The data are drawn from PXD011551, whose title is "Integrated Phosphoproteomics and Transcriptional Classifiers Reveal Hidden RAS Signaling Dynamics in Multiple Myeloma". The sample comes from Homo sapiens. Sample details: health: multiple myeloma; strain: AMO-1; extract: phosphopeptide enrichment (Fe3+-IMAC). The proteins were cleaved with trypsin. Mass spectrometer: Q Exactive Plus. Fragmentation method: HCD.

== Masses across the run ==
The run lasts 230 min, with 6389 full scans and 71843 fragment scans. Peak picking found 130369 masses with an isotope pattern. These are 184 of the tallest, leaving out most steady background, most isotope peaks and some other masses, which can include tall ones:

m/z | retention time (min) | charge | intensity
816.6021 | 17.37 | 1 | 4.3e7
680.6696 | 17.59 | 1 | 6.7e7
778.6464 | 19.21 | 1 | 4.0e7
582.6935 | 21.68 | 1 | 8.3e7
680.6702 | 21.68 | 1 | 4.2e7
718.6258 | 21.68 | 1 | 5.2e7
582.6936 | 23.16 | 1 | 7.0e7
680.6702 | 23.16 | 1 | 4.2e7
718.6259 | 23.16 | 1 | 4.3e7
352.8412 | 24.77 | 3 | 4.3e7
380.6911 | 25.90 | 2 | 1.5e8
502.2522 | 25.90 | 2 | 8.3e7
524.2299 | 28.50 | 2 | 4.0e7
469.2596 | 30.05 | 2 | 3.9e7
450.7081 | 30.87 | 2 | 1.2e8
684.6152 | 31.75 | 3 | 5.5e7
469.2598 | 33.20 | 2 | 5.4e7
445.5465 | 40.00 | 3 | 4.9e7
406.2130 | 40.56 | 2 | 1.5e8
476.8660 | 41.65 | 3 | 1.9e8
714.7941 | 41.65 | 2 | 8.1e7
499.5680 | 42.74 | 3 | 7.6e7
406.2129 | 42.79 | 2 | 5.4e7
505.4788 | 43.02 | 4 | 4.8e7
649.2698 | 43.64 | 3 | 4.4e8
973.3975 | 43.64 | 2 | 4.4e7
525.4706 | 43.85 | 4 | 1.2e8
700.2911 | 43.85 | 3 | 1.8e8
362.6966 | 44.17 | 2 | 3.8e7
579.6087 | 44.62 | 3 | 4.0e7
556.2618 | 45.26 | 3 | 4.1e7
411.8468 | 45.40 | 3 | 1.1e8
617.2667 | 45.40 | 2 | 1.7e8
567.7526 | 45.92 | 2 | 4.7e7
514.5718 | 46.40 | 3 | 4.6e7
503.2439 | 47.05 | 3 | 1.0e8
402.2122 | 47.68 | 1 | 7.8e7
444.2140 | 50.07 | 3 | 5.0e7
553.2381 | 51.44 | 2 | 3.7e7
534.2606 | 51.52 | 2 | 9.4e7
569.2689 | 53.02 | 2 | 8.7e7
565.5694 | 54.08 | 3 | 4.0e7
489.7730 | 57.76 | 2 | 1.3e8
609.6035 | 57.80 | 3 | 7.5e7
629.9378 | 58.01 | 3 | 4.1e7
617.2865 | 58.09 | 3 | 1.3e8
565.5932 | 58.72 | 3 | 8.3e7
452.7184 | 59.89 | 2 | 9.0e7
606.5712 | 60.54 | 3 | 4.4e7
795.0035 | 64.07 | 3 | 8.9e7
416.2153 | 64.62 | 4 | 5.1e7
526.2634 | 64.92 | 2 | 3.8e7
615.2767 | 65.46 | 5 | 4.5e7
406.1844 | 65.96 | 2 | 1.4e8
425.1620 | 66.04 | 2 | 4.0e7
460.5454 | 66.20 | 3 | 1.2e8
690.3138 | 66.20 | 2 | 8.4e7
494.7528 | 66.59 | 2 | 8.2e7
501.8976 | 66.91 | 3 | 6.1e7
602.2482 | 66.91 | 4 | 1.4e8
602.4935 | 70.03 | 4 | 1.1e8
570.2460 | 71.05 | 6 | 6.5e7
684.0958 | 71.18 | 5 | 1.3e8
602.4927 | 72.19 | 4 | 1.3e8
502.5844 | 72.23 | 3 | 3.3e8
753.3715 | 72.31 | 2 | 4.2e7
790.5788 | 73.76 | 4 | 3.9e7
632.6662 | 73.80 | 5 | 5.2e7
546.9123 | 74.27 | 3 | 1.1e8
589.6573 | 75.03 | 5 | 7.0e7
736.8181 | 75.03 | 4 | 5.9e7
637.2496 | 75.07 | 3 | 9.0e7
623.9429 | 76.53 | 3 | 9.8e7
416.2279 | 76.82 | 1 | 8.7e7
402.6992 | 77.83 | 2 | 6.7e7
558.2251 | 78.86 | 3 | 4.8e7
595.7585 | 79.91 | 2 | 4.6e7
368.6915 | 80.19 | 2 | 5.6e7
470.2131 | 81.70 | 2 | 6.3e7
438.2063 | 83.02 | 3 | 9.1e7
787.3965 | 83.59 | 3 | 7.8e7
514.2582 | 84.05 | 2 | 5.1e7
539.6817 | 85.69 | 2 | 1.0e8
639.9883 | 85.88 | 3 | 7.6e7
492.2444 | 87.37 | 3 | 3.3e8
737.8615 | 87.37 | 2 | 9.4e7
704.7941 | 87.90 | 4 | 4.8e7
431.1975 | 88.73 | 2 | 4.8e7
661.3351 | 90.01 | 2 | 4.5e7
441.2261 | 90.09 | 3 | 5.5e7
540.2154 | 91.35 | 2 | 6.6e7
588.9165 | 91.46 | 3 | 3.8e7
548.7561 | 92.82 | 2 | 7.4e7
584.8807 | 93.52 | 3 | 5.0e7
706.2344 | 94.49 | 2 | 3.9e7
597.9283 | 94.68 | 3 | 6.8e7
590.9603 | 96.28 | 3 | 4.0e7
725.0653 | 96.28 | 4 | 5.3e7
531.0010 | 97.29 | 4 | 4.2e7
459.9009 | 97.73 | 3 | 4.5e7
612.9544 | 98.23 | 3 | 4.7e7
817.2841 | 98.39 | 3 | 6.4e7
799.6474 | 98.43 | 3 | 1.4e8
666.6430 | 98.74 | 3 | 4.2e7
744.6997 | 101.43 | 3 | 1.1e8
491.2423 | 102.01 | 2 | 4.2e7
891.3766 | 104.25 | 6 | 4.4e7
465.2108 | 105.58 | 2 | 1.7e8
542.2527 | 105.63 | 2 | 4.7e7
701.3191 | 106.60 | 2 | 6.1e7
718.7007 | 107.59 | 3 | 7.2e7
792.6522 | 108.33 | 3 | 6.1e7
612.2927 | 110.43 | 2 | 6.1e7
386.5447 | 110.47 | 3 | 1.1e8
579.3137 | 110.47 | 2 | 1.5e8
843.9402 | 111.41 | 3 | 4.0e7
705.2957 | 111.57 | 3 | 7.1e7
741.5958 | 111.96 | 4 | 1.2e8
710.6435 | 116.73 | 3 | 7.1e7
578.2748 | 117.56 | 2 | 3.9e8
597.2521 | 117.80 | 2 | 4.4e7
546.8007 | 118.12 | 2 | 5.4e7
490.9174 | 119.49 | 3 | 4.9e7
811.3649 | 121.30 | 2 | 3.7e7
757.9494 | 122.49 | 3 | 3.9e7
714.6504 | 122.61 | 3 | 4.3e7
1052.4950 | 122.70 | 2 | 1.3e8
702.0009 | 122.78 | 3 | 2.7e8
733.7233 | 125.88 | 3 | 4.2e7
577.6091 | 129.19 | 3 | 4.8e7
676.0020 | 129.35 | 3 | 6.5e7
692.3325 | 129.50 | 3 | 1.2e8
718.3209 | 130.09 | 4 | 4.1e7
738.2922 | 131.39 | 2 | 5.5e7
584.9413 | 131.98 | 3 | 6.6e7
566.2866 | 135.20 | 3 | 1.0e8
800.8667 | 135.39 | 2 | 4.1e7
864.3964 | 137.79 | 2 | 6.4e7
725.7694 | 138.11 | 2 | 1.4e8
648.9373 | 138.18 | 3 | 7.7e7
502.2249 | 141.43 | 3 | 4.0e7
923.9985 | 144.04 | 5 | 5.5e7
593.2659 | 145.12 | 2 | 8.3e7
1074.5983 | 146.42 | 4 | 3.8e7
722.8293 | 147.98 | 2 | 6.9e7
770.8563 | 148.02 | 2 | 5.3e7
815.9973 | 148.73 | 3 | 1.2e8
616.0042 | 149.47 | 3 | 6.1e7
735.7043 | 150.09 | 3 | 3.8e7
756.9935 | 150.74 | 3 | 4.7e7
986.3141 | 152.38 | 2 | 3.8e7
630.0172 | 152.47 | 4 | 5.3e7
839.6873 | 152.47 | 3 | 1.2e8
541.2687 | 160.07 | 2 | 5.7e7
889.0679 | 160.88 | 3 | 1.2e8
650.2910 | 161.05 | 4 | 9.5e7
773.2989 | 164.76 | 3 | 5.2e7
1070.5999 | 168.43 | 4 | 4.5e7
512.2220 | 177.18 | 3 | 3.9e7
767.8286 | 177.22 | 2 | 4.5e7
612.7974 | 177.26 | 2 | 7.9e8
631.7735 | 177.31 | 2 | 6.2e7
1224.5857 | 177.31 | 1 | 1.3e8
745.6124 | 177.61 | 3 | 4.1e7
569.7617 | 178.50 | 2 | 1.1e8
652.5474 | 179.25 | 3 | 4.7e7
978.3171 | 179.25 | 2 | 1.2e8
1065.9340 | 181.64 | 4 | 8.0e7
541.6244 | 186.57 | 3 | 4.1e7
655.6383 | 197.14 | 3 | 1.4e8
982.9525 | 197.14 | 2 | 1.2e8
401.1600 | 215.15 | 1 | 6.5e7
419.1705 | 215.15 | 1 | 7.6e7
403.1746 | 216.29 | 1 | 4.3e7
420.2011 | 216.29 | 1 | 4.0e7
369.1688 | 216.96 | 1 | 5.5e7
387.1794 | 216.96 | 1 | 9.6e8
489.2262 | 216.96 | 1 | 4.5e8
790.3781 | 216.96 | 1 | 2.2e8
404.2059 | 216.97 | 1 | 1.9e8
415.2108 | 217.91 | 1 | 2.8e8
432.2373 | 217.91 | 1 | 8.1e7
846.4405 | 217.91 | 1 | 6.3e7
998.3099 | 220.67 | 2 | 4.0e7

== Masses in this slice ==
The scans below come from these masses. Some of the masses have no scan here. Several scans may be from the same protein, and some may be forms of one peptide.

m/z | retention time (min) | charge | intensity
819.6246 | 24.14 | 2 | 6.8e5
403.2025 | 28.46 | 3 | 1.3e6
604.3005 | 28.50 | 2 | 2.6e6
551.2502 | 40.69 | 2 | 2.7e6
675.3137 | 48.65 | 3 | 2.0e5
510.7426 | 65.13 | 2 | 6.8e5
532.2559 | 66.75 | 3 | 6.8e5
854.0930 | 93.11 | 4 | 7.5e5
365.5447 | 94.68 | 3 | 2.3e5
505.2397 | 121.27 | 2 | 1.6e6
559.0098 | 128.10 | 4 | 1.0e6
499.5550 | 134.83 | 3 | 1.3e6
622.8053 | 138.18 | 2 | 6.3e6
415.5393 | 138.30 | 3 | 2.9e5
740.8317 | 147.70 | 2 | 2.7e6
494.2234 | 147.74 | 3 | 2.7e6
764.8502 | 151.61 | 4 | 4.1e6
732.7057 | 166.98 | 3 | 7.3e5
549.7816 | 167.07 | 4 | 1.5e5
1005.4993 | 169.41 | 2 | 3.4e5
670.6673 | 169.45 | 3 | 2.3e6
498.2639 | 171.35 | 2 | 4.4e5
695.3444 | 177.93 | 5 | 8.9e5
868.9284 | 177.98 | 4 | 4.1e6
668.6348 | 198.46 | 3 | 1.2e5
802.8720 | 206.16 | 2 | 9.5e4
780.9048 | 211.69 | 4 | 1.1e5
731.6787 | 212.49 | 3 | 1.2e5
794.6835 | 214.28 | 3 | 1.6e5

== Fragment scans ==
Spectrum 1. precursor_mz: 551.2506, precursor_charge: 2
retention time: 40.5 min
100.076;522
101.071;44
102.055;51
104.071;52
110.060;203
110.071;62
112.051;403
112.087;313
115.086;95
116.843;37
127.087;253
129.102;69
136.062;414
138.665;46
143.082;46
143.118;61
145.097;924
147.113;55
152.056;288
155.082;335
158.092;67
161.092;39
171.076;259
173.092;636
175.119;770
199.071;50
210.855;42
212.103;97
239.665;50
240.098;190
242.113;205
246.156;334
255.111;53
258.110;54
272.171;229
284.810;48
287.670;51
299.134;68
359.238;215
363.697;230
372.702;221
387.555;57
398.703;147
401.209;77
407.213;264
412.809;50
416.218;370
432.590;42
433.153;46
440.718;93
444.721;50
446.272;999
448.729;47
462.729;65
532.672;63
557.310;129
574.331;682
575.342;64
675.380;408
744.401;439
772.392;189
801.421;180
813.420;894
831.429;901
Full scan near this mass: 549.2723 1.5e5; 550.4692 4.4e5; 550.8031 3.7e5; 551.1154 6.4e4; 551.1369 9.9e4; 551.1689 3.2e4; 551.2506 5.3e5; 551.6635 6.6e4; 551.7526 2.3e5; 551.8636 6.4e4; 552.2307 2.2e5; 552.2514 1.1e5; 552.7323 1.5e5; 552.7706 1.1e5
Matched peaks: y1 +R (175.12) | y2 +A (246.16) | y3 +L (359.24) | y4 +S (446.27) | y5 +Q (574.33) | y5++ (287.67) | y6 +T (675.38) | b2 +AT (173.09) | y1-NH3 (158.09) | y5-NH3 (557.31) | y7-H3PO4 (744.40) | y7-H3PO4++ (372.70) | y8-H3PO4 (831.43) | y8-H3PO4++ (416.22) | b2-H2O (155.08) | b3-H2O (242.11) | a2 (145.10) | Q immonium (101.07) | R-NH3 immonium (112.09)
Suggested sequence: ATSS(+79.97)TQSLAR
Posterior probability: 0.98
Competing matches: none

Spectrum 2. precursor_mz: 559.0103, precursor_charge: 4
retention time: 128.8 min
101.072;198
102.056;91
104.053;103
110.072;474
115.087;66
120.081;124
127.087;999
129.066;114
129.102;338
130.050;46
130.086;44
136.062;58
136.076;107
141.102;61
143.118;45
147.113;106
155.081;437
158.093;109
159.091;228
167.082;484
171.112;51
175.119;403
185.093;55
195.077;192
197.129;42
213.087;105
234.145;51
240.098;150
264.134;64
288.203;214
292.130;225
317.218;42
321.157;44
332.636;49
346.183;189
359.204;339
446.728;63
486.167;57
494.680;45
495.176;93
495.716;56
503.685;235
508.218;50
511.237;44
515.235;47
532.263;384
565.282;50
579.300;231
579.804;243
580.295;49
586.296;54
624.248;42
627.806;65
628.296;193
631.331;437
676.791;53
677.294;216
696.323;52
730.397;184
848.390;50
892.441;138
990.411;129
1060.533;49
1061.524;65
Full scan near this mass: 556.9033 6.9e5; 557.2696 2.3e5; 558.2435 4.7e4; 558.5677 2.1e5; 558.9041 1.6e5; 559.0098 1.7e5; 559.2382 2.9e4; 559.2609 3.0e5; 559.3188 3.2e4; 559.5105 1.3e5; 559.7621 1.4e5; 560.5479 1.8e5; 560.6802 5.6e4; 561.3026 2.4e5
Matched peaks: y1 +R (175.12) | y3 +GN (346.18) | y4 +W (532.26) | y5 +V (631.33) | y6 +V (730.40) | b8++ (503.69) | y1-NH3 (158.09) | y4-NH3 (515.24) | b8-H2O++ (494.68) | b8-NH3++ (495.18) | b9-H3PO4++ (511.24) | Q immonium (101.07) | E immonium (102.06) | H immonium (110.07) | W immonium (159.09)
Suggested sequence: HKS(+79.97)DNETNLQQQVVWGNR
Posterior probability: 0.60
Competing matches: HKSDNET(+79.97)NLQQQVVWGNR 0.30

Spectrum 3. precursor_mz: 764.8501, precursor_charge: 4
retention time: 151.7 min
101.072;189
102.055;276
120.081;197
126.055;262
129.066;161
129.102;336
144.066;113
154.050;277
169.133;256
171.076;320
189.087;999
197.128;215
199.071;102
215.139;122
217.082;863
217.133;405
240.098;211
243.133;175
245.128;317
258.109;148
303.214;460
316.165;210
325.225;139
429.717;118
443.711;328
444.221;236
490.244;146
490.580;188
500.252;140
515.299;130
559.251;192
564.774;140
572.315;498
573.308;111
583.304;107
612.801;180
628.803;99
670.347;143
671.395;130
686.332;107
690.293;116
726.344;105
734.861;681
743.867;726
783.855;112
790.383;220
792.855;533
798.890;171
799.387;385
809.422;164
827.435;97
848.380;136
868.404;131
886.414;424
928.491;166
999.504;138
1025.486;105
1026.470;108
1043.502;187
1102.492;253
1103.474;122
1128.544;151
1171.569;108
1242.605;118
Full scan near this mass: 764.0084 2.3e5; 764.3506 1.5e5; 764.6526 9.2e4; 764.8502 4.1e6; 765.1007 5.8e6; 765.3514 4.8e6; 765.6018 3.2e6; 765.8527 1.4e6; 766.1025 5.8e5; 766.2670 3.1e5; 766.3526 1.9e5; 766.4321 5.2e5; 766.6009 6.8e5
Matched peaks: y2 +RK (303.21) | y4 +PD (515.30) | y5 +G (572.32) | y6 +V (671.40) | y9 +TS(+79.97)S (1026.47) | y14++ (792.86) | b2 +SE (217.08) | b6 (670.35) | b7 +E (799.39) | b8 +S (886.41) | b8++ (443.71) | b10 +SE (1102.49) | y1-H2O (129.10) | y8-H3PO4 (827.44) | y9-H3PO4 (928.49) | y10-H3PO4 (1043.50) | y11-H3PO4 (1171.57) | y12-H3PO4 (1242.61) | y14-H3PO4++ (743.87) | y14-H2O++ (783.86) | y15-NH3++ (848.38) | b2-H2O (199.07) | b8-H2O (868.40) | a2 (189.09) | internal-PV-CO (169.13) | internal-PV (197.13) | internal-EL-CO (215.14) | internal-PF-CO (217.13) | internal-EQ-H2O (240.10) | internal-EL (243.13) | internal-PF (245.13) | internal-EQ (258.11) | internal-PFA (316.17) | internal-PVK (325.23) | internal-PFAQD (559.25) | Q immonium (101.07) | E immonium (102.06) | F immonium (120.08)
Suggested sequence: SEPVKEESSELEQPFAQDTS(+79.97)SVGPDRK
Posterior probability: 0.50
Competing matches: SEPVKEESSELEQPFAQDTSS(+79.97)VGPDRK 0.40; SEPVKEESSELEQPFAQDT(+79.97)SSVGPDRK 0.05

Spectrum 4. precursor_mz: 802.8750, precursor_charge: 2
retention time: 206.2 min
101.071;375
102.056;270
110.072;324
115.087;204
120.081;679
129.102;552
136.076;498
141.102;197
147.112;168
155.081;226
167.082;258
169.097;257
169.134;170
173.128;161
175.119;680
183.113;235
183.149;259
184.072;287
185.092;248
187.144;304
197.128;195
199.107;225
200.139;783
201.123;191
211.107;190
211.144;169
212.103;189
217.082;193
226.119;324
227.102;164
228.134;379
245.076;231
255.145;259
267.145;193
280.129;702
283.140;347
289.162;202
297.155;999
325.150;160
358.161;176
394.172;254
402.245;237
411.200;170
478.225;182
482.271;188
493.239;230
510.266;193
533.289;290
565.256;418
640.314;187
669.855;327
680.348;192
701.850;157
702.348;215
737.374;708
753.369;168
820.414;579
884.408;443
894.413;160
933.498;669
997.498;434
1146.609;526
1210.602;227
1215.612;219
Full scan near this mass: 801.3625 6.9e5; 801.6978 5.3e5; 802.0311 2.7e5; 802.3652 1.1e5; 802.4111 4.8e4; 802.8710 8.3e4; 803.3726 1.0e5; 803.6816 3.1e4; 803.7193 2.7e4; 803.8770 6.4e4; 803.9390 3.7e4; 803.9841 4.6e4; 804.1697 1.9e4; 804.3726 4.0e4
Matched peaks: y1 +R (175.12) | y2 +N (289.16) | y3 +L (402.25) | y4 +M (533.29) | y5 +F (680.35) | y6 +G (737.37) | y7 +M(+15.99) (884.41) | y8 +L (997.50) | y11 +GGV (1210.60) | b2 +NL (228.13) | y7-CH4SO (820.41) | y8-CH4SO (933.50) | y11-CH4SO (1146.61) | y12-H3PO4++ (640.31) | b2-NH3 (211.11) | b3-H3PO4 (297.16) | b5-H3PO4 (411.20) | b6-H3PO4 (510.27) | a2 (200.14) | F immonium (120.08)
Suggested sequence: NLS(+79.97)GGVLM(+15.99)GFMLNR
Posterior probability: 0.90
Competing matches: none

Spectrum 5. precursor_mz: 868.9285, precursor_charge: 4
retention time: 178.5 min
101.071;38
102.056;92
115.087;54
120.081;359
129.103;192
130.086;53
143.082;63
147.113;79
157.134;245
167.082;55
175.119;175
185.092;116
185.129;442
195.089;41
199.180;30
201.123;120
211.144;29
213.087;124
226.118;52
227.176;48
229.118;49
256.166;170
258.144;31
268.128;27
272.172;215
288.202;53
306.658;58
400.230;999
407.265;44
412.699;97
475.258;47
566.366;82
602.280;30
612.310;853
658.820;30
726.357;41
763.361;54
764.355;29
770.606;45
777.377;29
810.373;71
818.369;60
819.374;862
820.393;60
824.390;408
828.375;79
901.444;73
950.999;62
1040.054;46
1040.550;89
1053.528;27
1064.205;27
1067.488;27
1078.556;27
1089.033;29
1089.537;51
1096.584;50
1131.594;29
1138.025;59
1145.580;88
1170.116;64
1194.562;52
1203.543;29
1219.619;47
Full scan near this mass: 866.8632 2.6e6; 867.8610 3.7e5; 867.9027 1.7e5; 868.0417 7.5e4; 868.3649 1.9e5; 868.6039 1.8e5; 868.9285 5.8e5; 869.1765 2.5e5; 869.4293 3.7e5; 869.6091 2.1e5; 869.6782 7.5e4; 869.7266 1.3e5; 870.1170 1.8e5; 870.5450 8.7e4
Matched peaks: y1 +R (175.12) | y3 +PQ (400.23) | y5 +PD (612.31) | y5++ (306.66) | y7 +PD (824.39) | y7++ (412.70) | y17++ (951.00) | b2 +LA (185.13) | b3 +A (256.17) | b21++ (1138.03) | y19-H2O++ (1089.54) | b22-H3PO4++ (1145.58) | a2 (157.13) | internal-AA-CO (115.09) | internal-AA (143.08) | internal-PD-CO (185.09) | internal-LP (211.14) | internal-PD (213.09) | internal-PQ (226.12) | Q immonium (101.07) | E immonium (102.06) | F immonium (120.08)
Suggested sequence: LAAAEETAVS(+79.97)PRKS(+79.97)PRPAGPQLFLPDPDPQR picked at isotope +1
Posterior probability: 0.60
Competing matches: LAAAEET(+79.97)AVSPRKS(+79.97)PRPAGPQLFLPDPDPQR picked at isotope +1 0.15; LAAAEET(+79.97)AVS(+79.97)PRKSPRPAGPQLFLPDPDPQR picked at isotope +1 0.15

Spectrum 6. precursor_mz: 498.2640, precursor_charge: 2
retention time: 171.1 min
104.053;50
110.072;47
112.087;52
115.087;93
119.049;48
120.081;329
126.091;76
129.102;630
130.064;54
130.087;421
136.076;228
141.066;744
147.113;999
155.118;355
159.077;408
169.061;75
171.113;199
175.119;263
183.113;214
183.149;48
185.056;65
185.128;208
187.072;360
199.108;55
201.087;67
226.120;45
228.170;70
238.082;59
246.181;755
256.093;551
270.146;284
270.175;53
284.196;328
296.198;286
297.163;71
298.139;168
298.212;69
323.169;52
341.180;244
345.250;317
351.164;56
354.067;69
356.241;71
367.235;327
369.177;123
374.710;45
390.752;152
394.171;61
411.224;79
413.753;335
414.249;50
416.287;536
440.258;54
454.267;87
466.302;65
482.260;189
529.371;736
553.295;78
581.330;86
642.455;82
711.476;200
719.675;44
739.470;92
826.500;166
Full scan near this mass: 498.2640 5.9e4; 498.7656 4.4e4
Matched peaks: y1 +K (147.11) | y2 +V (246.18) | y3 +V (345.25) | y4 +A (416.29) | y5 +L (529.37) | y6 +L (642.46) | b2 +AD (187.07) | b3 +S(+79.97) (354.07) | y1-H2O (129.10) | y1-NH3 (130.09) | y2-H2O (228.17) | y7-H3PO4 (711.48) | y7-H3PO4++ (356.24) | y8-H3PO4 (826.50) | y8-H3PO4++ (413.75) | b2-H2O (169.06) | b3-H3PO4 (256.09) | b4-H3PO4 (369.18) | b5-H3PO4 (482.26) | b6-H3PO4 (553.30) | a2 (159.08) | internal-AV (171.11) | internal-LA (185.13) | internal-LAV (284.20) | internal-LLA (298.21) | internal-S(+79.97)LL (394.17)
Suggested sequence: ADS(+79.97)LLAVVK
Posterior probability: 0.99
Competing matches: none

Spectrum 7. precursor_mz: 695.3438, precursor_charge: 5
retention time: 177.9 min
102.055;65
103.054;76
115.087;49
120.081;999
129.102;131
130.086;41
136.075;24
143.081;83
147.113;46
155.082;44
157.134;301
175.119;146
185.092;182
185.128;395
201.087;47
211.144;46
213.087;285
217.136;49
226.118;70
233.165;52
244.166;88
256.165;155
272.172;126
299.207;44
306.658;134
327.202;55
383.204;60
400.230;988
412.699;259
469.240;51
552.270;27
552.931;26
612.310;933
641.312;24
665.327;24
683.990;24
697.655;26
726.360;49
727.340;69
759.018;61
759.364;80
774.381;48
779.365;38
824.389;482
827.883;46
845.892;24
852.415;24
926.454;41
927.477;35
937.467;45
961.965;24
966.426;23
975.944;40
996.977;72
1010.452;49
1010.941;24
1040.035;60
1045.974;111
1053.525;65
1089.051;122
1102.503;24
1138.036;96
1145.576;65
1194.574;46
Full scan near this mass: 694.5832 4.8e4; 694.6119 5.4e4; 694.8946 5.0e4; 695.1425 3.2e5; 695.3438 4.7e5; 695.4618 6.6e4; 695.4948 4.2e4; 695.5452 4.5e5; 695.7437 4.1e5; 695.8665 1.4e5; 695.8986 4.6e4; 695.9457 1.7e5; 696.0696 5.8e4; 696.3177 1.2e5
Matched peaks: y1 +R (175.12) | y3 +PQ (400.23) | y5 +PD (612.31) | y5++ (306.66) | y6 +D (727.34) | y7 +P (824.39) | y7++ (412.70) | y8 +L (937.47) | y8++ (469.24) | b2 +LA (185.13) | b3 +A (256.17) | b4 +A (327.20) | b18++ (996.98) | b19+++ +G (683.99) | b21++ +PQ (1138.04) | b21+++ (759.02) | b22++ +L (1194.57) | y3-NH3 (383.20) | b21-H3PO4++ (1089.05) | b22-H3PO4++ (1145.58) | a2 (157.13) | a4 (299.21) | internal-AA-CO (115.09) | internal-AA (143.08) | internal-GP (155.08) | internal-PD-CO (185.09) | internal-AE (201.09) | internal-LP (211.14) | internal-PD (213.09) | internal-PQ (226.12) | E immonium (102.06) | F immonium (120.08)
Suggested sequence: LAAAEETAVS(+79.97)PRKS(+79.97)PRPAGPQLFLPDPDPQR picked at isotope +1
Posterior probability: 0.60
Competing matches: LAAAEET(+79.97)AVS(+79.97)PRKSPRPAGPQLFLPDPDPQR picked at isotope +1 0.15; LAAAEET(+79.97)AVSPRKS(+79.97)PRPAGPQLFLPDPDPQR picked at isotope +1 0.10

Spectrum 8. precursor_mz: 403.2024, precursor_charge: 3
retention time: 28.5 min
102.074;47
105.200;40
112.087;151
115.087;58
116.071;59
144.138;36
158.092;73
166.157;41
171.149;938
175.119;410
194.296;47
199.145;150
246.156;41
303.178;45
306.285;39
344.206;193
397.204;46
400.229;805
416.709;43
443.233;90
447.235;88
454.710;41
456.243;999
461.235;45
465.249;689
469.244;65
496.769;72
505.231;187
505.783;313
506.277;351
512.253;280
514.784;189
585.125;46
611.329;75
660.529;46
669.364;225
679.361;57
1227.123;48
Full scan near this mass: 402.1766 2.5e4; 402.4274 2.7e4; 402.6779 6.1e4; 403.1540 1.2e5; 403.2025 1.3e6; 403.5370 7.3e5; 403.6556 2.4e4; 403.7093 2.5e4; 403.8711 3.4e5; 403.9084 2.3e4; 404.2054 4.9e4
Matched peaks: y1 +R (175.12) | y2 +A (246.16) | y3 +G (303.18) | y4 +P (400.23) | y8++ (454.71) | y9++ +T (505.23) | b2 +VV (199.15) | y1-NH3 (158.09) | y9-H3PO4++ (456.24) | y10-H3PO4++ (505.78) | a2 (171.15) | prec-H2O+++ (397.20) | internal-TNAR (443.23) | R-NH3 immonium (112.09)
Suggested sequence: VVTNARS(+79.97)PGAR
Posterior probability: 0.95
Competing matches: none

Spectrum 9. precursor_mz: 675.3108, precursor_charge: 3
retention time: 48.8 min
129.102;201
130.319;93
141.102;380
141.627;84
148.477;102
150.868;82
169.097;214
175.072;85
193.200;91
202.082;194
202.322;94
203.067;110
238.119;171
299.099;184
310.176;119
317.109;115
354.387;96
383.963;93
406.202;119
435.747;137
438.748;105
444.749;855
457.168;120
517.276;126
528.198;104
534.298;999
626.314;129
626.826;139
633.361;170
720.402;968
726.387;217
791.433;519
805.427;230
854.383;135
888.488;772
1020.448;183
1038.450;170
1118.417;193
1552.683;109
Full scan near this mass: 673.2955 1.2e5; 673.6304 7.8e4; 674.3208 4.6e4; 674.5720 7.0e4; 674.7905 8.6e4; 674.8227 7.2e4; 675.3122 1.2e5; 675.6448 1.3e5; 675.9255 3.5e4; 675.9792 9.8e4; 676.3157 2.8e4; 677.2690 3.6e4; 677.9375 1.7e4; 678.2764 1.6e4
Matched peaks: y5 (534.30) | y6 +V (633.36) | y7 +S (720.40) | y8 +A (791.43) | y9 +P (888.49) | y9++ (444.75) | b3 +GGS (202.08) | b4 +D (317.11) | y1-H2O (129.10) | y5-NH3 (517.28) | y9-H2O++ (435.75) | y15-H3PO4++ (726.39) | y17-H3PO4++ (805.43) | b4-H2O (299.10) | b6-H2O (457.17) | b10-H3PO4 (854.38) | b12-H3PO4 (1038.45) | b12-H2O (1118.42) | internal-PA-CO (141.10) | internal-PA (169.10) | internal-SS (175.07) | internal-SD (203.07)
Suggested sequence: GGSDGTPRGS(+79.97)PSPASVSSGRK
Posterior probability: 0.60
Competing matches: GGSDGTPRGSPS(+79.97)PASVSSGRK 0.30

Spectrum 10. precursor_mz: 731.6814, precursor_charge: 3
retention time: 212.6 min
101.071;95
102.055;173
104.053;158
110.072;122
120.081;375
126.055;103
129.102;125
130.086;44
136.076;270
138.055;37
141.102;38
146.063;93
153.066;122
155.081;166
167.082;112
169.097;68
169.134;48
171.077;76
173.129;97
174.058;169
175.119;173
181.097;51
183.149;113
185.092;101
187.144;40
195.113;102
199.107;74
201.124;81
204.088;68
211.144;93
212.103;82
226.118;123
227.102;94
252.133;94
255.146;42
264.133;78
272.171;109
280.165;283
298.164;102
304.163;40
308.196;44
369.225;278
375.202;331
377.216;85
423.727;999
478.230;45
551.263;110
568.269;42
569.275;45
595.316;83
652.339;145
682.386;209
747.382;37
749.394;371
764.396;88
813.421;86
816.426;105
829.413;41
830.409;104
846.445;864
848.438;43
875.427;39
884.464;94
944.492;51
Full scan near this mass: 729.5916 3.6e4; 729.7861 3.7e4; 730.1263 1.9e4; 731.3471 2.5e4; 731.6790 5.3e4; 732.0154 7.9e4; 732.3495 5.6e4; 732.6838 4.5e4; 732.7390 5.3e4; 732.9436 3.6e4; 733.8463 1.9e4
Matched peaks: y1 +R (175.12) | y2 +P (272.17) | y3 +P (369.23) | y5 +PE (595.32) | y5++ (298.16) | y6 +G (652.34) | y7 +P (749.39) | y7++ (375.20) | y8 +P (846.45) | y8++ (423.73) | y14++ (764.40) | b1 +(+42.01)-M (174.06) | y2-NH3 (255.15) | y8-NH3 (829.41) | b8-H3PO4 (875.43) | a1 (146.06) | internal-PG (155.08) | internal-PL-CO (183.15) | internal-PP (195.11) | internal-PE-CO (199.11) | internal-PL (211.14) | internal-PE (227.10) | internal-PPG (252.13) | internal-PPL (308.20) | internal-PPGPE (478.23) | internal-PPLC(+57.02)T (569.28) | E immonium (102.06) | M immonium (104.05)
Suggested sequence: (+42.01)-MDPLS(+79.97)PPLC(+57.02)TLPPGPEPPR
Posterior probability: 0.85
Competing matches: none

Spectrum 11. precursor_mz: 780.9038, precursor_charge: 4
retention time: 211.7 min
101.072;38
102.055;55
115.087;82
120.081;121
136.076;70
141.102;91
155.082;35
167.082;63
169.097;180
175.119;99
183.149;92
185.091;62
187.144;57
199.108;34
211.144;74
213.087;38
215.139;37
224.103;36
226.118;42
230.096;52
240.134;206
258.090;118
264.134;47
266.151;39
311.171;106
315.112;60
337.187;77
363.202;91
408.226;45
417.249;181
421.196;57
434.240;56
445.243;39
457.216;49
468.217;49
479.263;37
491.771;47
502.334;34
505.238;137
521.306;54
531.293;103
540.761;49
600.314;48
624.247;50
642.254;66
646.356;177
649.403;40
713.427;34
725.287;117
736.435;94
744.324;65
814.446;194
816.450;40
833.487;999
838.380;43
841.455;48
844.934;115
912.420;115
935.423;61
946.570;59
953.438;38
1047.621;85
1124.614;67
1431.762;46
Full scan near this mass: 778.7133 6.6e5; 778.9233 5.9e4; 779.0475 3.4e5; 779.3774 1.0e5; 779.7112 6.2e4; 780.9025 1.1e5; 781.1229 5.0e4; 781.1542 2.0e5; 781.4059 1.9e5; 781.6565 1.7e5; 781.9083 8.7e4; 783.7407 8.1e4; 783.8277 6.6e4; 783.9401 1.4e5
Matched peaks: y1 +R (175.12) | y4 +LLT (502.33) | y5 +F (649.40) | y6 +S (736.44) | y7 +P (833.49) | y7++ (417.25) | y8 +I (946.57) | y9 +T (1047.62) | y15++ (844.93) | b2 +TI (215.14) | b7 (744.32) | b9 +PA (912.42) | b7-H3PO4 (646.36) | b9-H3PO4 (814.45) | b13-H3PO4 (1124.61) | a2 (187.14) | internal-PA-CO (141.10) | internal-GP (155.08) | internal-PS-H2O (167.08) | internal-PA (169.10) | internal-PL-CO (183.15) | internal-PS (185.09) | internal-PT (199.11) | internal-PL (211.14) | internal-PC(+57.02)-CO (230.10) | internal-APA (240.13) | internal-PC(+57.02) (258.09) | internal-PPA (266.15) | internal-APAA (311.17) | internal-PC(+57.02)G (315.11) | internal-PAPA (337.19) | internal-PPPA (363.20) | internal-PAPAA (408.23) | internal-PPAPA (434.24) | internal-IPSF (445.24) | internal-PAPAAA (479.26) | internal-PAAAPL (521.31) | internal-PPPAPA (531.29) | internal-PC(+57.02)GPTE (642.25) | E immonium (102.06) | F immonium (120.08)
Suggested sequence: TIS(+79.97)PPPAPAPAAAPLPC(+57.02)GPTETIPSFLLTR
Posterior probability: 0.90
Competing matches: none

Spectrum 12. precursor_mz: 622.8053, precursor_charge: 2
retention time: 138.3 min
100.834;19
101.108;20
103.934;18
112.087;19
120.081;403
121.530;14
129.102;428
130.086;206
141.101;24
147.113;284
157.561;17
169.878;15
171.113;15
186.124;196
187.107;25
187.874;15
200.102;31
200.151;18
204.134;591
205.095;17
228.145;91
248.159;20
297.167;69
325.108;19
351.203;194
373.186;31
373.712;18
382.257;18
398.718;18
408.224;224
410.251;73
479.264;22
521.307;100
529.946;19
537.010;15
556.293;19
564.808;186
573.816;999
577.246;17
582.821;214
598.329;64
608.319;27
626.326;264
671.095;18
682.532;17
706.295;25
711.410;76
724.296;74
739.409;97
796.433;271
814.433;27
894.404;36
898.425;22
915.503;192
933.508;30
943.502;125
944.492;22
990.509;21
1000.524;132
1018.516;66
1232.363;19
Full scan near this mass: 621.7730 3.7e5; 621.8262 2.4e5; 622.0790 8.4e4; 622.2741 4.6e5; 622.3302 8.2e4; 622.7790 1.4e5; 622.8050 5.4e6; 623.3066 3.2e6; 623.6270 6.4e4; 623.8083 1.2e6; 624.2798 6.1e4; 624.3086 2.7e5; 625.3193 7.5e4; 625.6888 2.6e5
Matched peaks: y1 +K (147.11) | y2 +G (204.13) | y3 +F (351.20) | y4 +G (408.22) | y5 +I (521.31) | b2 +RA (228.15) | b6 (724.30) | b8 +IG (894.40) | y1-H2O (129.10) | y1-NH3 (130.09) | y2-H2O (186.12) | y2-NH3 (187.11) | b3-H3PO4 (297.17) | b4-H3PO4 (410.25) | b5-H2O (577.25) | b6-H3PO4 (626.33) | b6-H2O (706.30) | b7-H3PO4 (739.41) | b8-H3PO4 (796.43) | b8-H3PO4++ (398.72) | b9-H3PO4 (943.50) | b10-H3PO4 (1000.52) | a2 (200.15) | prec-H3PO4++ (573.82) | internal-IG (171.11) | internal-GF (205.10) | K immonium (101.11) | R-NH3 immonium (112.09) | F immonium (120.08)
Suggested sequence: RAS(+79.97)LSEIGFGK
Posterior probability: 0.98
Competing matches: none

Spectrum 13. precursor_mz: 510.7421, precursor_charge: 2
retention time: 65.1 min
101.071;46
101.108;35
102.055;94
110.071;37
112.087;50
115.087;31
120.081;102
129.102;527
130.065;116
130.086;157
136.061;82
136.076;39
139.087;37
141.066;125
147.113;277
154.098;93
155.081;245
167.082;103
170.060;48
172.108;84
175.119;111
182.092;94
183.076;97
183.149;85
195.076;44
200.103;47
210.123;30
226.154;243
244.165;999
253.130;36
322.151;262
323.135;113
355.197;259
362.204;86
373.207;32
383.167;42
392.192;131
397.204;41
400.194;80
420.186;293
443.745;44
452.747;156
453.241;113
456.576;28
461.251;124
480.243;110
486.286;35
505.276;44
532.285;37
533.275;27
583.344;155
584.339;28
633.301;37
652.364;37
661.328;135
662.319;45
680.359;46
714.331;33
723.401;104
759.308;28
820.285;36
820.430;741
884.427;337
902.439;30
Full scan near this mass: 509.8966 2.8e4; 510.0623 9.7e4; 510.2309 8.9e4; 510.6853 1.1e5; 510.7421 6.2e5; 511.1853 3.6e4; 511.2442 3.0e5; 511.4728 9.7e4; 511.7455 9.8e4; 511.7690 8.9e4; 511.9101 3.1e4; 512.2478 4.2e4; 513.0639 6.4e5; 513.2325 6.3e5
Matched peaks: y1 +K (147.11) | y2 +P (244.17) | y3 +E (373.21) | y5 +PL (583.34) | b2 +QA (200.10) | y1-H2O (129.10) | y1-NH3 (130.09) | y2-H2O (226.15) | y3-H2O (355.20) | y6-H3PO4 (652.36) | y7-H3PO4 (723.40) | y7-H3PO4++ (362.20) | b2-H2O (182.09) | b2-NH3 (183.08) | b3-H2O (253.13) | b7-H2O (759.31) | a1 (101.07) | a2 (172.11) | K immonium (101.11) | E immonium (102.06)
Suggested sequence: QAAS(+79.97)PLEPK
Posterior probability: 0.99
Competing matches: none

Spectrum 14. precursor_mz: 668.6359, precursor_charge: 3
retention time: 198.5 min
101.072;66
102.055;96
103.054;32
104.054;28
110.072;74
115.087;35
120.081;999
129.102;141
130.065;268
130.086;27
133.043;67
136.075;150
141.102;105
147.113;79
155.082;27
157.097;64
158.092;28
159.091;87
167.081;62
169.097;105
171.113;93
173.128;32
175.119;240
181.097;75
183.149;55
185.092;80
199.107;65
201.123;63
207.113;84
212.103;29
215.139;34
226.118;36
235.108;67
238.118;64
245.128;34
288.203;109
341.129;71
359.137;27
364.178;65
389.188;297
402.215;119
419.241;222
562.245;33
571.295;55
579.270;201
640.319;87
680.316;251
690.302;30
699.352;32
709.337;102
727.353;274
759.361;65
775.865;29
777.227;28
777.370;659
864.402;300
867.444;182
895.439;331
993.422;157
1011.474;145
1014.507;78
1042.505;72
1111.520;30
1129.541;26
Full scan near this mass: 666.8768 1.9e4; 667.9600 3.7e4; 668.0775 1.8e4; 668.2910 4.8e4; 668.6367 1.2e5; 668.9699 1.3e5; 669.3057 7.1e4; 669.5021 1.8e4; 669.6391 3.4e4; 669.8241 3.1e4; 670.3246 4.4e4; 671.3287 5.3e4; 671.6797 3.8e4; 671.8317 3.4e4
Matched peaks: y1 +R (175.12) | y3 +PF (419.24) | y4 +C(+57.02) (579.27) | y5 +T (680.32) | y6 +P (777.37) | y6++ (389.19) | y7 +S (864.40) | y8 +F (1011.47) | b4 (571.30) | b8 (993.42) | y1-NH3 (158.09) | y3-NH3 (402.22) | y4-NH3 (562.25) | y6-H2O (759.36) | b5-H2O (640.32) | b6-H3PO4 (727.35) | b6-H3PO4++ (364.18) | b8-H3PO4 (895.44) | b9-H3PO4 (1042.51) | b10-H3PO4 (1129.54) | internal-PA-CO (141.10) | internal-SP-CO (157.10) | internal-SP-H2O (167.08) | internal-PA (169.10) | internal-PT-CO (171.11) | internal-PT-H2O (181.10) | internal-SP (185.09) | internal-PT (199.11) | internal-FS-CO (207.11) | internal-FS (235.11) | internal-PF (245.13) | internal-PTC(+57.02)-H2O (341.13) | internal-PTC(+57.02) (359.14) | F immonium (120.08) | C(cam) immonium (133.04) | W immonium (159.09)
Suggested sequence: DRLWSS(+79.97)PAFSPTC(+57.02)PFR
Posterior probability: 0.60
Competing matches: DRLWS(+79.97)SPAFSPTC(+57.02)PFR 0.40

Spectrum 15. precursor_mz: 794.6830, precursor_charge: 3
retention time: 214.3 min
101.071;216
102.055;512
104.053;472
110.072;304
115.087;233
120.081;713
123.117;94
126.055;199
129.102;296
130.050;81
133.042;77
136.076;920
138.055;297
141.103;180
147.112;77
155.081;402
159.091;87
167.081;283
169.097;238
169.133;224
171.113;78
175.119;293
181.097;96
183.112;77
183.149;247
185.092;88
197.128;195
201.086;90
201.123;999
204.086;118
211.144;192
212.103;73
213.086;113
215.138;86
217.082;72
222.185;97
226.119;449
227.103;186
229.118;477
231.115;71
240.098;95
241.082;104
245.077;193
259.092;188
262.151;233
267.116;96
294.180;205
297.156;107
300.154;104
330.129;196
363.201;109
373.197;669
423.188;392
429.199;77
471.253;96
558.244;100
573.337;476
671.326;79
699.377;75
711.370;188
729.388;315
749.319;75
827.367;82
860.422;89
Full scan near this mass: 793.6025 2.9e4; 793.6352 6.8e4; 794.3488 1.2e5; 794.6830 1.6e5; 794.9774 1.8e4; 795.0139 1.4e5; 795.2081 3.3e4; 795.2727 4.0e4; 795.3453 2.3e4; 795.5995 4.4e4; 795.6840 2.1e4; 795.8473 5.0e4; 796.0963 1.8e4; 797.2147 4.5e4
Matched peaks: y1 +R (175.12) | y2 +S (262.15) | y3 +T (363.20) | y5 +PL (573.34) | y7 +SS(+79.97) (827.37) | b2 +DL (229.12) | b3 +A (300.15) | b4 +E (429.20) | b5 +E (558.24) | b6 +I (671.33) | y7-H3PO4 (729.39) | y8-H3PO4 (860.42) | a2 (201.12) | internal-AEE (330.13) | E immonium (102.06) | M immonium (104.05) | Y immonium (136.08)
Suggested sequence: DLAEEIVMYMNNMSS(+79.97)PLTSR picked at isotope +1
Posterior probability: 0.60
Competing matches: DLAEEIVMYMNNMS(+79.97)SPLTSR picked at isotope +1 0.35

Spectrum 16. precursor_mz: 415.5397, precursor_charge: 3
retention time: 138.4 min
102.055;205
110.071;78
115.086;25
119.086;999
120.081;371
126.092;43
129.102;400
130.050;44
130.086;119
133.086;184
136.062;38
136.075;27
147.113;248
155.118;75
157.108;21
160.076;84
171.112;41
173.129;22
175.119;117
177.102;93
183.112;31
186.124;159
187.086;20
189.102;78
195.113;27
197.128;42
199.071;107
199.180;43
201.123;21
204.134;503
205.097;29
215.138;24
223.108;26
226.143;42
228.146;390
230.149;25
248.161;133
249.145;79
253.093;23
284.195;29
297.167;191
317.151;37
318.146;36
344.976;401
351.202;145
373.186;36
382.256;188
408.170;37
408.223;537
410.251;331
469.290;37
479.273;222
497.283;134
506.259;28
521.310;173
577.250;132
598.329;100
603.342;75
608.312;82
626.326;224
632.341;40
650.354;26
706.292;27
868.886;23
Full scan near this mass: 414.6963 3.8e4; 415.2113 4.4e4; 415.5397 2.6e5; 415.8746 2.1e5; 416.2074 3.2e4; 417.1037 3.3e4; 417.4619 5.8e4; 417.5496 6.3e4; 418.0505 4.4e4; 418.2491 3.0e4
Same neutral mass as scan 12, at another charge and at about the same time. Shared peaks include that scan's b2, y1, y2, y3, y4 and y5.
Matched peaks: y1 +K (147.11) | y2 +G (204.13) | y3 +F (351.20) | y4 +G (408.22) | y5 +I (521.31) | y6 +E (650.35) | b2 +RA (228.15) | y1-H2O (129.10) | y1-NH3 (130.09) | y2-H2O (186.12) | y6-H2O (632.34) | b3-H3PO4 (297.17) | b4-H3PO4 (410.25) | b5-H3PO4 (497.28) | b5-H2O (577.25) | b5-H3PO4++ (249.15) | b6-H3PO4 (626.33) | b6-H2O (706.29) | internal-IG (171.11) | internal-LS-CO (173.13) | internal-GF-CO (177.10) | internal-LS-H2O (183.11) | internal-LS (201.12) | internal-GF (205.10) | E immonium (102.06) | F immonium (120.08)
Suggested sequence: RAS(+79.97)LSEIGFGK
Posterior probability: 0.98
Competing matches: none

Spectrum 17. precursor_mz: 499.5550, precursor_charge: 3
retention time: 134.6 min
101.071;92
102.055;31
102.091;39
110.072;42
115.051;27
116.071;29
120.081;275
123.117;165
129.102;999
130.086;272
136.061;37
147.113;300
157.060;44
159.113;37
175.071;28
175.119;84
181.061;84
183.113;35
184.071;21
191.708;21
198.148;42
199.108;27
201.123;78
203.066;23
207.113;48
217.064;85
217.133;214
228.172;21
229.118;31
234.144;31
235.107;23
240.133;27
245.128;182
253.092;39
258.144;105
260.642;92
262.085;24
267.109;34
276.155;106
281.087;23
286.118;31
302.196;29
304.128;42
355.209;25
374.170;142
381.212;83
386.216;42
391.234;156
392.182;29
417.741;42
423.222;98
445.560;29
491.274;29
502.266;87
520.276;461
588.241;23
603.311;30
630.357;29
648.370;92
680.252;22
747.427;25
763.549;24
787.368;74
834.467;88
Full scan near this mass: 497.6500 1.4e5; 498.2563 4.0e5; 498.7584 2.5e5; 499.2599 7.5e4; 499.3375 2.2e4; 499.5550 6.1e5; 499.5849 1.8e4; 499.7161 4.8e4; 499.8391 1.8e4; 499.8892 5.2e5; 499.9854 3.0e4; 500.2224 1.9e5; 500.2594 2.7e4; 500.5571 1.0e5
Matched peaks: y1 +K (147.11) | y2 +E (276.16) | y3 +F (423.22) | y4 +P (520.28) | y4++ (260.64) | y5 +K (648.37) | y7 +SV (834.47) | y7++ (417.74) | y8++ +F (491.27) | b2 +M(+15.99)N (262.09) | y1-H2O (129.10) | y1-NH3 (130.09) | y2-H2O (258.14) | y4-H2O (502.27) | y5-H2O (630.36) | internal-PFE (374.17) | E immonium (102.06) | F immonium (120.08)
Suggested sequence: M(+15.99)NS(+79.97)SFSVKPFEK
Posterior probability: 0.60
Competing matches: M(+15.99)NSS(+79.97)FSVKPFEK 0.40

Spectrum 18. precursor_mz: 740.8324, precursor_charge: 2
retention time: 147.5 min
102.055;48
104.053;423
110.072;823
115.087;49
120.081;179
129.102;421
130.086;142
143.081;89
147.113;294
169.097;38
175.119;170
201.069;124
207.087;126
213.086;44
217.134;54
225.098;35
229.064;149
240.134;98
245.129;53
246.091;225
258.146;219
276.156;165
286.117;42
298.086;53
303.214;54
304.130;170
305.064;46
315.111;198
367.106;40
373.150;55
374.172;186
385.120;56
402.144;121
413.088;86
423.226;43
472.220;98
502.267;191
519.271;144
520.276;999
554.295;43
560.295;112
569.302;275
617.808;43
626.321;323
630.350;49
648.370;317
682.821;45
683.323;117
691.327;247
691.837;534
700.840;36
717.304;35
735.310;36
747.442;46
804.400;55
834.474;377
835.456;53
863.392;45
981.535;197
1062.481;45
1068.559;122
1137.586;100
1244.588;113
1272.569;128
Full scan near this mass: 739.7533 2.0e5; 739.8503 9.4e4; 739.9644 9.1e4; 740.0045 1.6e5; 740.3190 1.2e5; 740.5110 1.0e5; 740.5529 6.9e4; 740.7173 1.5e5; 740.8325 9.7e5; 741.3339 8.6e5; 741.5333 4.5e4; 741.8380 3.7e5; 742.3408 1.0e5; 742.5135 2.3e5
Matched peaks: y1 +K (147.11) | y2 +E (276.16) | y3 +F (423.23) | y4 +P (520.28) | y5 +K (648.37) | y6 +V (747.44) | y7 +S (834.47) | y8 +F (981.54) | y9 +S (1068.56) | b2 +MN (246.09) | b3 +S(+79.97) (413.09) | y1-H2O (129.10) | y1-NH3 (130.09) | y2-H2O (258.15) | y4-H2O (502.27) | y5-H2O (630.35) | y10-H3PO4 (1137.59) | y10-H3PO4++ (569.30) | y11-H3PO4++ (626.32) | b2-NH3 (229.06) | b3-H3PO4 (315.11) | b4-H3PO4 (402.14) | b7-H3PO4 (735.31) | prec-H3PO4++ (691.84) | internal-PF-CO (217.13) | internal-PF (245.13) | internal-PFE (374.17) | E immonium (102.06) | M immonium (104.05) | F immonium (120.08)
Suggested sequence: MNS(+79.97)SFSVKPFEK
Posterior probability: 0.99
Competing matches: none

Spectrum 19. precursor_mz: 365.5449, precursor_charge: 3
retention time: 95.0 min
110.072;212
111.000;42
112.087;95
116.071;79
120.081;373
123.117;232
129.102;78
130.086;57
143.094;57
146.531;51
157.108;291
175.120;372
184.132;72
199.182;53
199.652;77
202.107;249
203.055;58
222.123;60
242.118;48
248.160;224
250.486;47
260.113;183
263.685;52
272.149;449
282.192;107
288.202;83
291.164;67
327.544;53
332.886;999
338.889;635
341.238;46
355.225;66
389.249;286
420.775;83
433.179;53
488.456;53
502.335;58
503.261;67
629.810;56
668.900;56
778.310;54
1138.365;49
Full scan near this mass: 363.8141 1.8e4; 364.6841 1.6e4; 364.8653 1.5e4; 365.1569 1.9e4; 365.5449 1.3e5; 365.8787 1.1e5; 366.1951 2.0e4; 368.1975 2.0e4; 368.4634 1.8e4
Matched peaks: y1 +R (175.12) | y2 +L (288.20) | y3 +T (389.25) | y4 +L (502.34) | b2++ +RR (157.11) | y7-H3PO4++ (420.78) | b4-H3PO4++ (248.16) | b6-H3PO4++ (355.23) | prec-H3PO4+++ (332.89) | R-NH3 immonium (112.09)
Suggested sequence: RRLS(+79.97)LTLR
Posterior probability: 0.99
Competing matches: none

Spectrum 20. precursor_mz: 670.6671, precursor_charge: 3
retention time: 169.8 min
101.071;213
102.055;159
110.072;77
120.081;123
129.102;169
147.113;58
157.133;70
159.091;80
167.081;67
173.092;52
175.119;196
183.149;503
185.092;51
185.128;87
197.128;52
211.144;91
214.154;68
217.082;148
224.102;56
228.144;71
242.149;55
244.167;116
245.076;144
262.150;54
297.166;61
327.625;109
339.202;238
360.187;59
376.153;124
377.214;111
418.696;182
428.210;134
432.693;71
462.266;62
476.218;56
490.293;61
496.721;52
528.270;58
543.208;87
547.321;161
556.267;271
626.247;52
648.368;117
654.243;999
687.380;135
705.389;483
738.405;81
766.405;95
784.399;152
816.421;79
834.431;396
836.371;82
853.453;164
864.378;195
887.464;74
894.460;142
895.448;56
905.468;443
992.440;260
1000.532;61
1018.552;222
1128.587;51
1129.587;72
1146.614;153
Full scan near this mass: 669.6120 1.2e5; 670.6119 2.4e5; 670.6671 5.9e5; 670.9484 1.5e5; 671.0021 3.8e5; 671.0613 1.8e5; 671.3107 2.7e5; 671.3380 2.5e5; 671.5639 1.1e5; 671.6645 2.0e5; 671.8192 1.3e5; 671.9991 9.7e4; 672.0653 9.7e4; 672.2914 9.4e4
Matched peaks: y1 +R (175.12) | y3 +TT (377.21) | y5 +GI (547.32) | y6 +T (648.37) | y7 +G (705.39) | y8 +E (834.43) | y9 +A (905.47) | y10 +I (1018.55) | y11 +Q (1146.61) | b2 +RA (228.14) | b5 +S(+79.97)MQ (654.24) | b5++ (327.63) | b6++ +P (376.15) | b7 +I (864.38) | b7++ (432.69) | b8 +Q (992.44) | b8++ (496.72) | y3-NH3 (360.19) | y7-H2O (687.38) | y8-H2O (816.42) | y9-H2O (887.46) | y10-H2O (1000.53) | y11-NH3 (1129.59) | b3-H3PO4 (297.17) | b4-H3PO4 (428.21) | b5-H3PO4 (556.27) | b7-H3PO4 (766.41) | b8-H3PO4 (894.46) | a5 (626.25) | internal-IA-CO (157.13) | internal-PI-CO (183.15) | internal-IA (185.13) | internal-PI (211.14) | internal-IQ-CO (214.15) | internal-IQ (242.15) | internal-QPI (339.20) | Q immonium (101.07) | E immonium (102.06)
Suggested sequence: RAS(+79.97)MQPIQIAEGTGITTR
Posterior probability: 0.99
Competing matches: none

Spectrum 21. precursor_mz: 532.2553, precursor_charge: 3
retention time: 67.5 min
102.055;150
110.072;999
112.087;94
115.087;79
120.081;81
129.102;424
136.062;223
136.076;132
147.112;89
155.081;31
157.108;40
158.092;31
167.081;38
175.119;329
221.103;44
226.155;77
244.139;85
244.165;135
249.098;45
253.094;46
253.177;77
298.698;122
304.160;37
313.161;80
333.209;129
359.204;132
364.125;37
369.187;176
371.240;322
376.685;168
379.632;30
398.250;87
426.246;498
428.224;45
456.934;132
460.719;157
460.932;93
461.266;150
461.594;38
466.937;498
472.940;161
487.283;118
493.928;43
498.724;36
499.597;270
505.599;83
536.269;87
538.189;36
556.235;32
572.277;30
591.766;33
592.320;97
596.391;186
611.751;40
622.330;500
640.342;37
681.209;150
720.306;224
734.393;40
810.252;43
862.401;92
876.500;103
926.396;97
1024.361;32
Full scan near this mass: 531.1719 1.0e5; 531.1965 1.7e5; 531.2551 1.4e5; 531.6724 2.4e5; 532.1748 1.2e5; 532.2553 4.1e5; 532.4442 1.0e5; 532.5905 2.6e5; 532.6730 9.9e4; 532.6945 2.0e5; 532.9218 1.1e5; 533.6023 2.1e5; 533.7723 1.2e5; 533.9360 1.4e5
Matched peaks: y1 +R (175.12) | y3 +PV (371.24) | y5 +PK (596.39) | y5++ (298.70) | y9++ (536.27) | b2 +RS (244.14) | y1-H2O (157.11) | y1-NH3 (158.09) | y6-H3PO4++ (333.21) | y8-H3PO4 (876.50) | y9-H3PO4++ (487.28) | b3-H3PO4 (313.16) | b4-H3PO4 (426.25) | b7-H3PO4 (734.39) | prec-H3PO4+++ (499.60) | R-NH3 immonium (112.09)
Suggested sequence: RSS(+79.97)LPPNS(+79.97)PKPVR
Posterior probability: 0.90
Competing matches: RS(+79.97)SLPPNS(+79.97)PKPVR 0.10

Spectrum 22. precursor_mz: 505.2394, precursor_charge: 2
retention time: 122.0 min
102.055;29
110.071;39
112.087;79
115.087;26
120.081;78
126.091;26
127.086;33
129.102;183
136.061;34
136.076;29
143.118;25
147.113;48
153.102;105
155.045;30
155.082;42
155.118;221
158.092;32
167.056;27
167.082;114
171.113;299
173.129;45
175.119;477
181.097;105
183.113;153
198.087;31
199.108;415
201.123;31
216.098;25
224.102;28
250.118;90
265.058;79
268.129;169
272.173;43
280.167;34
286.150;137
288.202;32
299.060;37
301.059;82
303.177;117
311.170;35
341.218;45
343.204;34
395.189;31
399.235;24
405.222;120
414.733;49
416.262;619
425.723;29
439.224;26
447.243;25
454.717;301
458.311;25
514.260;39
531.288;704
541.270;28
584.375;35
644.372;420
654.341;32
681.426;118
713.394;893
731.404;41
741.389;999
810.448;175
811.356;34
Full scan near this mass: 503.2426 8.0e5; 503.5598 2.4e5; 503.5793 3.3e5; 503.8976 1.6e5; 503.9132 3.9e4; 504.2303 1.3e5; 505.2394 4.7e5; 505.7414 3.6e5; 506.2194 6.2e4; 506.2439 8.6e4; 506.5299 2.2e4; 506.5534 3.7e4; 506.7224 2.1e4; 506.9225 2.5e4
Matched peaks: y1 +R (175.12) | y2 +Q (303.18) | y3 +L (416.26) | y4 +D (531.29) | y5 +I (644.37) | y7++ +PS(+79.97) (454.72) | b2 +TP (199.11) | y1-NH3 (158.09) | y2-NH3 (286.15) | y3-NH3 (399.24) | y4-NH3 (514.26) | y6-H3PO4 (713.39) | y7-H3PO4 (810.45) | b2-H2O (181.10) | b3-H3PO4 (268.13) | a2 (171.11) | internal-PS(+79.97) (265.06) | R-NH3 immonium (112.09)
Suggested sequence: TPS(+79.97)IDLQR
Posterior probability: 0.95
Competing matches: none

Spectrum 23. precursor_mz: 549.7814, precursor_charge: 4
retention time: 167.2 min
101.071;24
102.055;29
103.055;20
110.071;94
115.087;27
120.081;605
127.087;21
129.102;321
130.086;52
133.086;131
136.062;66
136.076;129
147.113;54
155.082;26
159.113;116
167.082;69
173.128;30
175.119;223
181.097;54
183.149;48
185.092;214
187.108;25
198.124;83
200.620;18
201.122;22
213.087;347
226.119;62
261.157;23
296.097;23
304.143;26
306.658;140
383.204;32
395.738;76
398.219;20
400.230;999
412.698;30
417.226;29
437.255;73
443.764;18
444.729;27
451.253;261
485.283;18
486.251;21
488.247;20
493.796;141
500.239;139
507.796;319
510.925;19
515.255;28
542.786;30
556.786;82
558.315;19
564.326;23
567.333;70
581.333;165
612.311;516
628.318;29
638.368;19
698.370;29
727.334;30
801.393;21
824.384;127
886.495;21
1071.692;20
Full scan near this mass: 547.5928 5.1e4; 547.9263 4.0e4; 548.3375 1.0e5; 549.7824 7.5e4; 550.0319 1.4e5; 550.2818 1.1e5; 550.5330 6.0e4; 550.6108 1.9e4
Matched peaks: y1 +R (175.12) | y3 +PQ (400.23) | y3++ (200.62) | y4 +D (515.26) | y5 +P (612.31) | y5++ (306.66) | y6 +D (727.33) | y7 +P (824.38) | y7++ (412.70) | b2 +KS(+79.97) (296.10) | b9++ (500.24) | b10++ +L (556.79) | y3-NH3 (383.20) | b2-H3PO4 (198.12) | b9-H3PO4++ (451.25) | b10-H3PO4++ (507.80) | b11-H3PO4++ (581.33) | internal-GP-CO (127.09) | internal-GP (155.08) | internal-PD-CO (185.09) | internal-PD (213.09) | internal-PQ (226.12) | internal-LF (261.16) | Q immonium (101.07) | F immonium (120.08)
Suggested sequence: KS(+79.97)PRPAGPQLFLPDPDPQR
Posterior probability: 0.99
Competing matches: none

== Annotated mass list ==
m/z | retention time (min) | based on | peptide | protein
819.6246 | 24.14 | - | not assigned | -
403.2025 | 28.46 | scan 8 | VVTNARS(+79.97)PGAR | SAFB (or a close relative)
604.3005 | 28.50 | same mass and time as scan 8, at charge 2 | VVTNARS(+79.97)PGAR | SAFB (or a close relative)
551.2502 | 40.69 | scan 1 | ATSS(+79.97)TQSLAR | NUMA1
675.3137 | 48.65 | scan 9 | GGSDGTPRGS(+79.97)PSPASVSSGRK (site uncertain) | ARAF
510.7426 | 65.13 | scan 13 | QAAS(+79.97)PLEPK | NUMA1
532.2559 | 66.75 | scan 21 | RSS(+79.97)LPPNS(+79.97)PKPVR (site uncertain) | DENND4A
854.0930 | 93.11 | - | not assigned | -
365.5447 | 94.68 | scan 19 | RRLS(+79.97)LTLR | CDK17
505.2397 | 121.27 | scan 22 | TPS(+79.97)IDLQR | DENND4A
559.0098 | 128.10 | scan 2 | HKS(+79.97)DNETNLQQQVVWGNR (site uncertain) | DENND4A
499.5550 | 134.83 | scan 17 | M(+15.99)NS(+79.97)SFSVKPFEK (site uncertain) | DENND4A
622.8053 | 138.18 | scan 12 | RAS(+79.97)LSEIGFGK | CDK17
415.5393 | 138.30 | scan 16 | RAS(+79.97)LSEIGFGK | CDK17
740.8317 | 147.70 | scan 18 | MNS(+79.97)SFSVKPFEK | DENND4A
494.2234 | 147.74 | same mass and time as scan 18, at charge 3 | MNS(+79.97)SFSVKPFEK | DENND4A
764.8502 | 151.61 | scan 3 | SEPVKEESSELEQPFAQDTS(+79.97)SVGPDRK (site uncertain) | SAFB (or a close relative)
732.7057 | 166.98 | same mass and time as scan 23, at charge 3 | KS(+79.97)PRPAGPQLFLPDPDPQR | PAXX
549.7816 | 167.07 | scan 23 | KS(+79.97)PRPAGPQLFLPDPDPQR | PAXX
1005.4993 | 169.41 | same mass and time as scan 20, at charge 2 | RAS(+79.97)MQPIQIAEGTGITTR | NUMA1
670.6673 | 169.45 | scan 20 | RAS(+79.97)MQPIQIAEGTGITTR | NUMA1
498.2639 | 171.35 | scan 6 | ADS(+79.97)LLAVVK | SAFB (or a close relative)
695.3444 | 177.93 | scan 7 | LAAAEETAVS(+79.97)PRKS(+79.97)PRPAGPQLFLPDPDPQR picked at isotope +1 (site uncertain) | PAXX
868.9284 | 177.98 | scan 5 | LAAAEETAVS(+79.97)PRKS(+79.97)PRPAGPQLFLPDPDPQR picked at isotope +1 (site uncertain) | PAXX
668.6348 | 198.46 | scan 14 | DRLWSS(+79.97)PAFSPTC(+57.02)PFR (site uncertain) | DENND4A
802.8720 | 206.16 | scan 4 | NLS(+79.97)GGVLM(+15.99)GFMLNR | DENND4A
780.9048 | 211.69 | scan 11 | TIS(+79.97)PPPAPAPAAAPLPC(+57.02)GPTETIPSFLLTR | AKNA
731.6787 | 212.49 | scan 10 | (+42.01)-MDPLS(+79.97)PPLC(+57.02)TLPPGPEPPR | PAXX
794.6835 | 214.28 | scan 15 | DLAEEIVMYMNNMSS(+79.97)PLTSR picked at isotope +1 (site uncertain) | DENND4A

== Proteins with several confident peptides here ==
- Scans 1, 13 and 20: 3 peptides of Nuclear mitotic apparatus protein 1 (NUMA1, Q14980). These scans cover residues 268-276, 1850-1859 and 1967-1984 of its 2115 residues.
- Scans 2, 4, 14, 15, 17, 18, 21 and 22: 7 peptides of C-myc promoter-binding protein (DENND4A, Q7Z401). These scans cover residues 1013-1030, 1033-1046, 1149-1160, 1203-1230, 1249-1261 and 1277-1292 of its 1863 residues.
- Scans 3, 6 and 8: 3 peptides of Scaffold attachment factor B1 (SAFB, Q15424). These scans cover residues 227-253, 286-294 and 437-447 of its 915 residues. Each could also come from a close relative.
- Scans 5, 7, 10 and 23: 3 peptides of Protein PAXX (PAXX, Q9BUH6). These scans cover residues 1-19 and 139-169 of its 204 residues.
- Scans 12, 16 and 19: 2 peptides of Cyclin-dependent kinase 17 (CDK17, Q00537). These scans cover residues 6-13 and 178-188 of its 523 residues.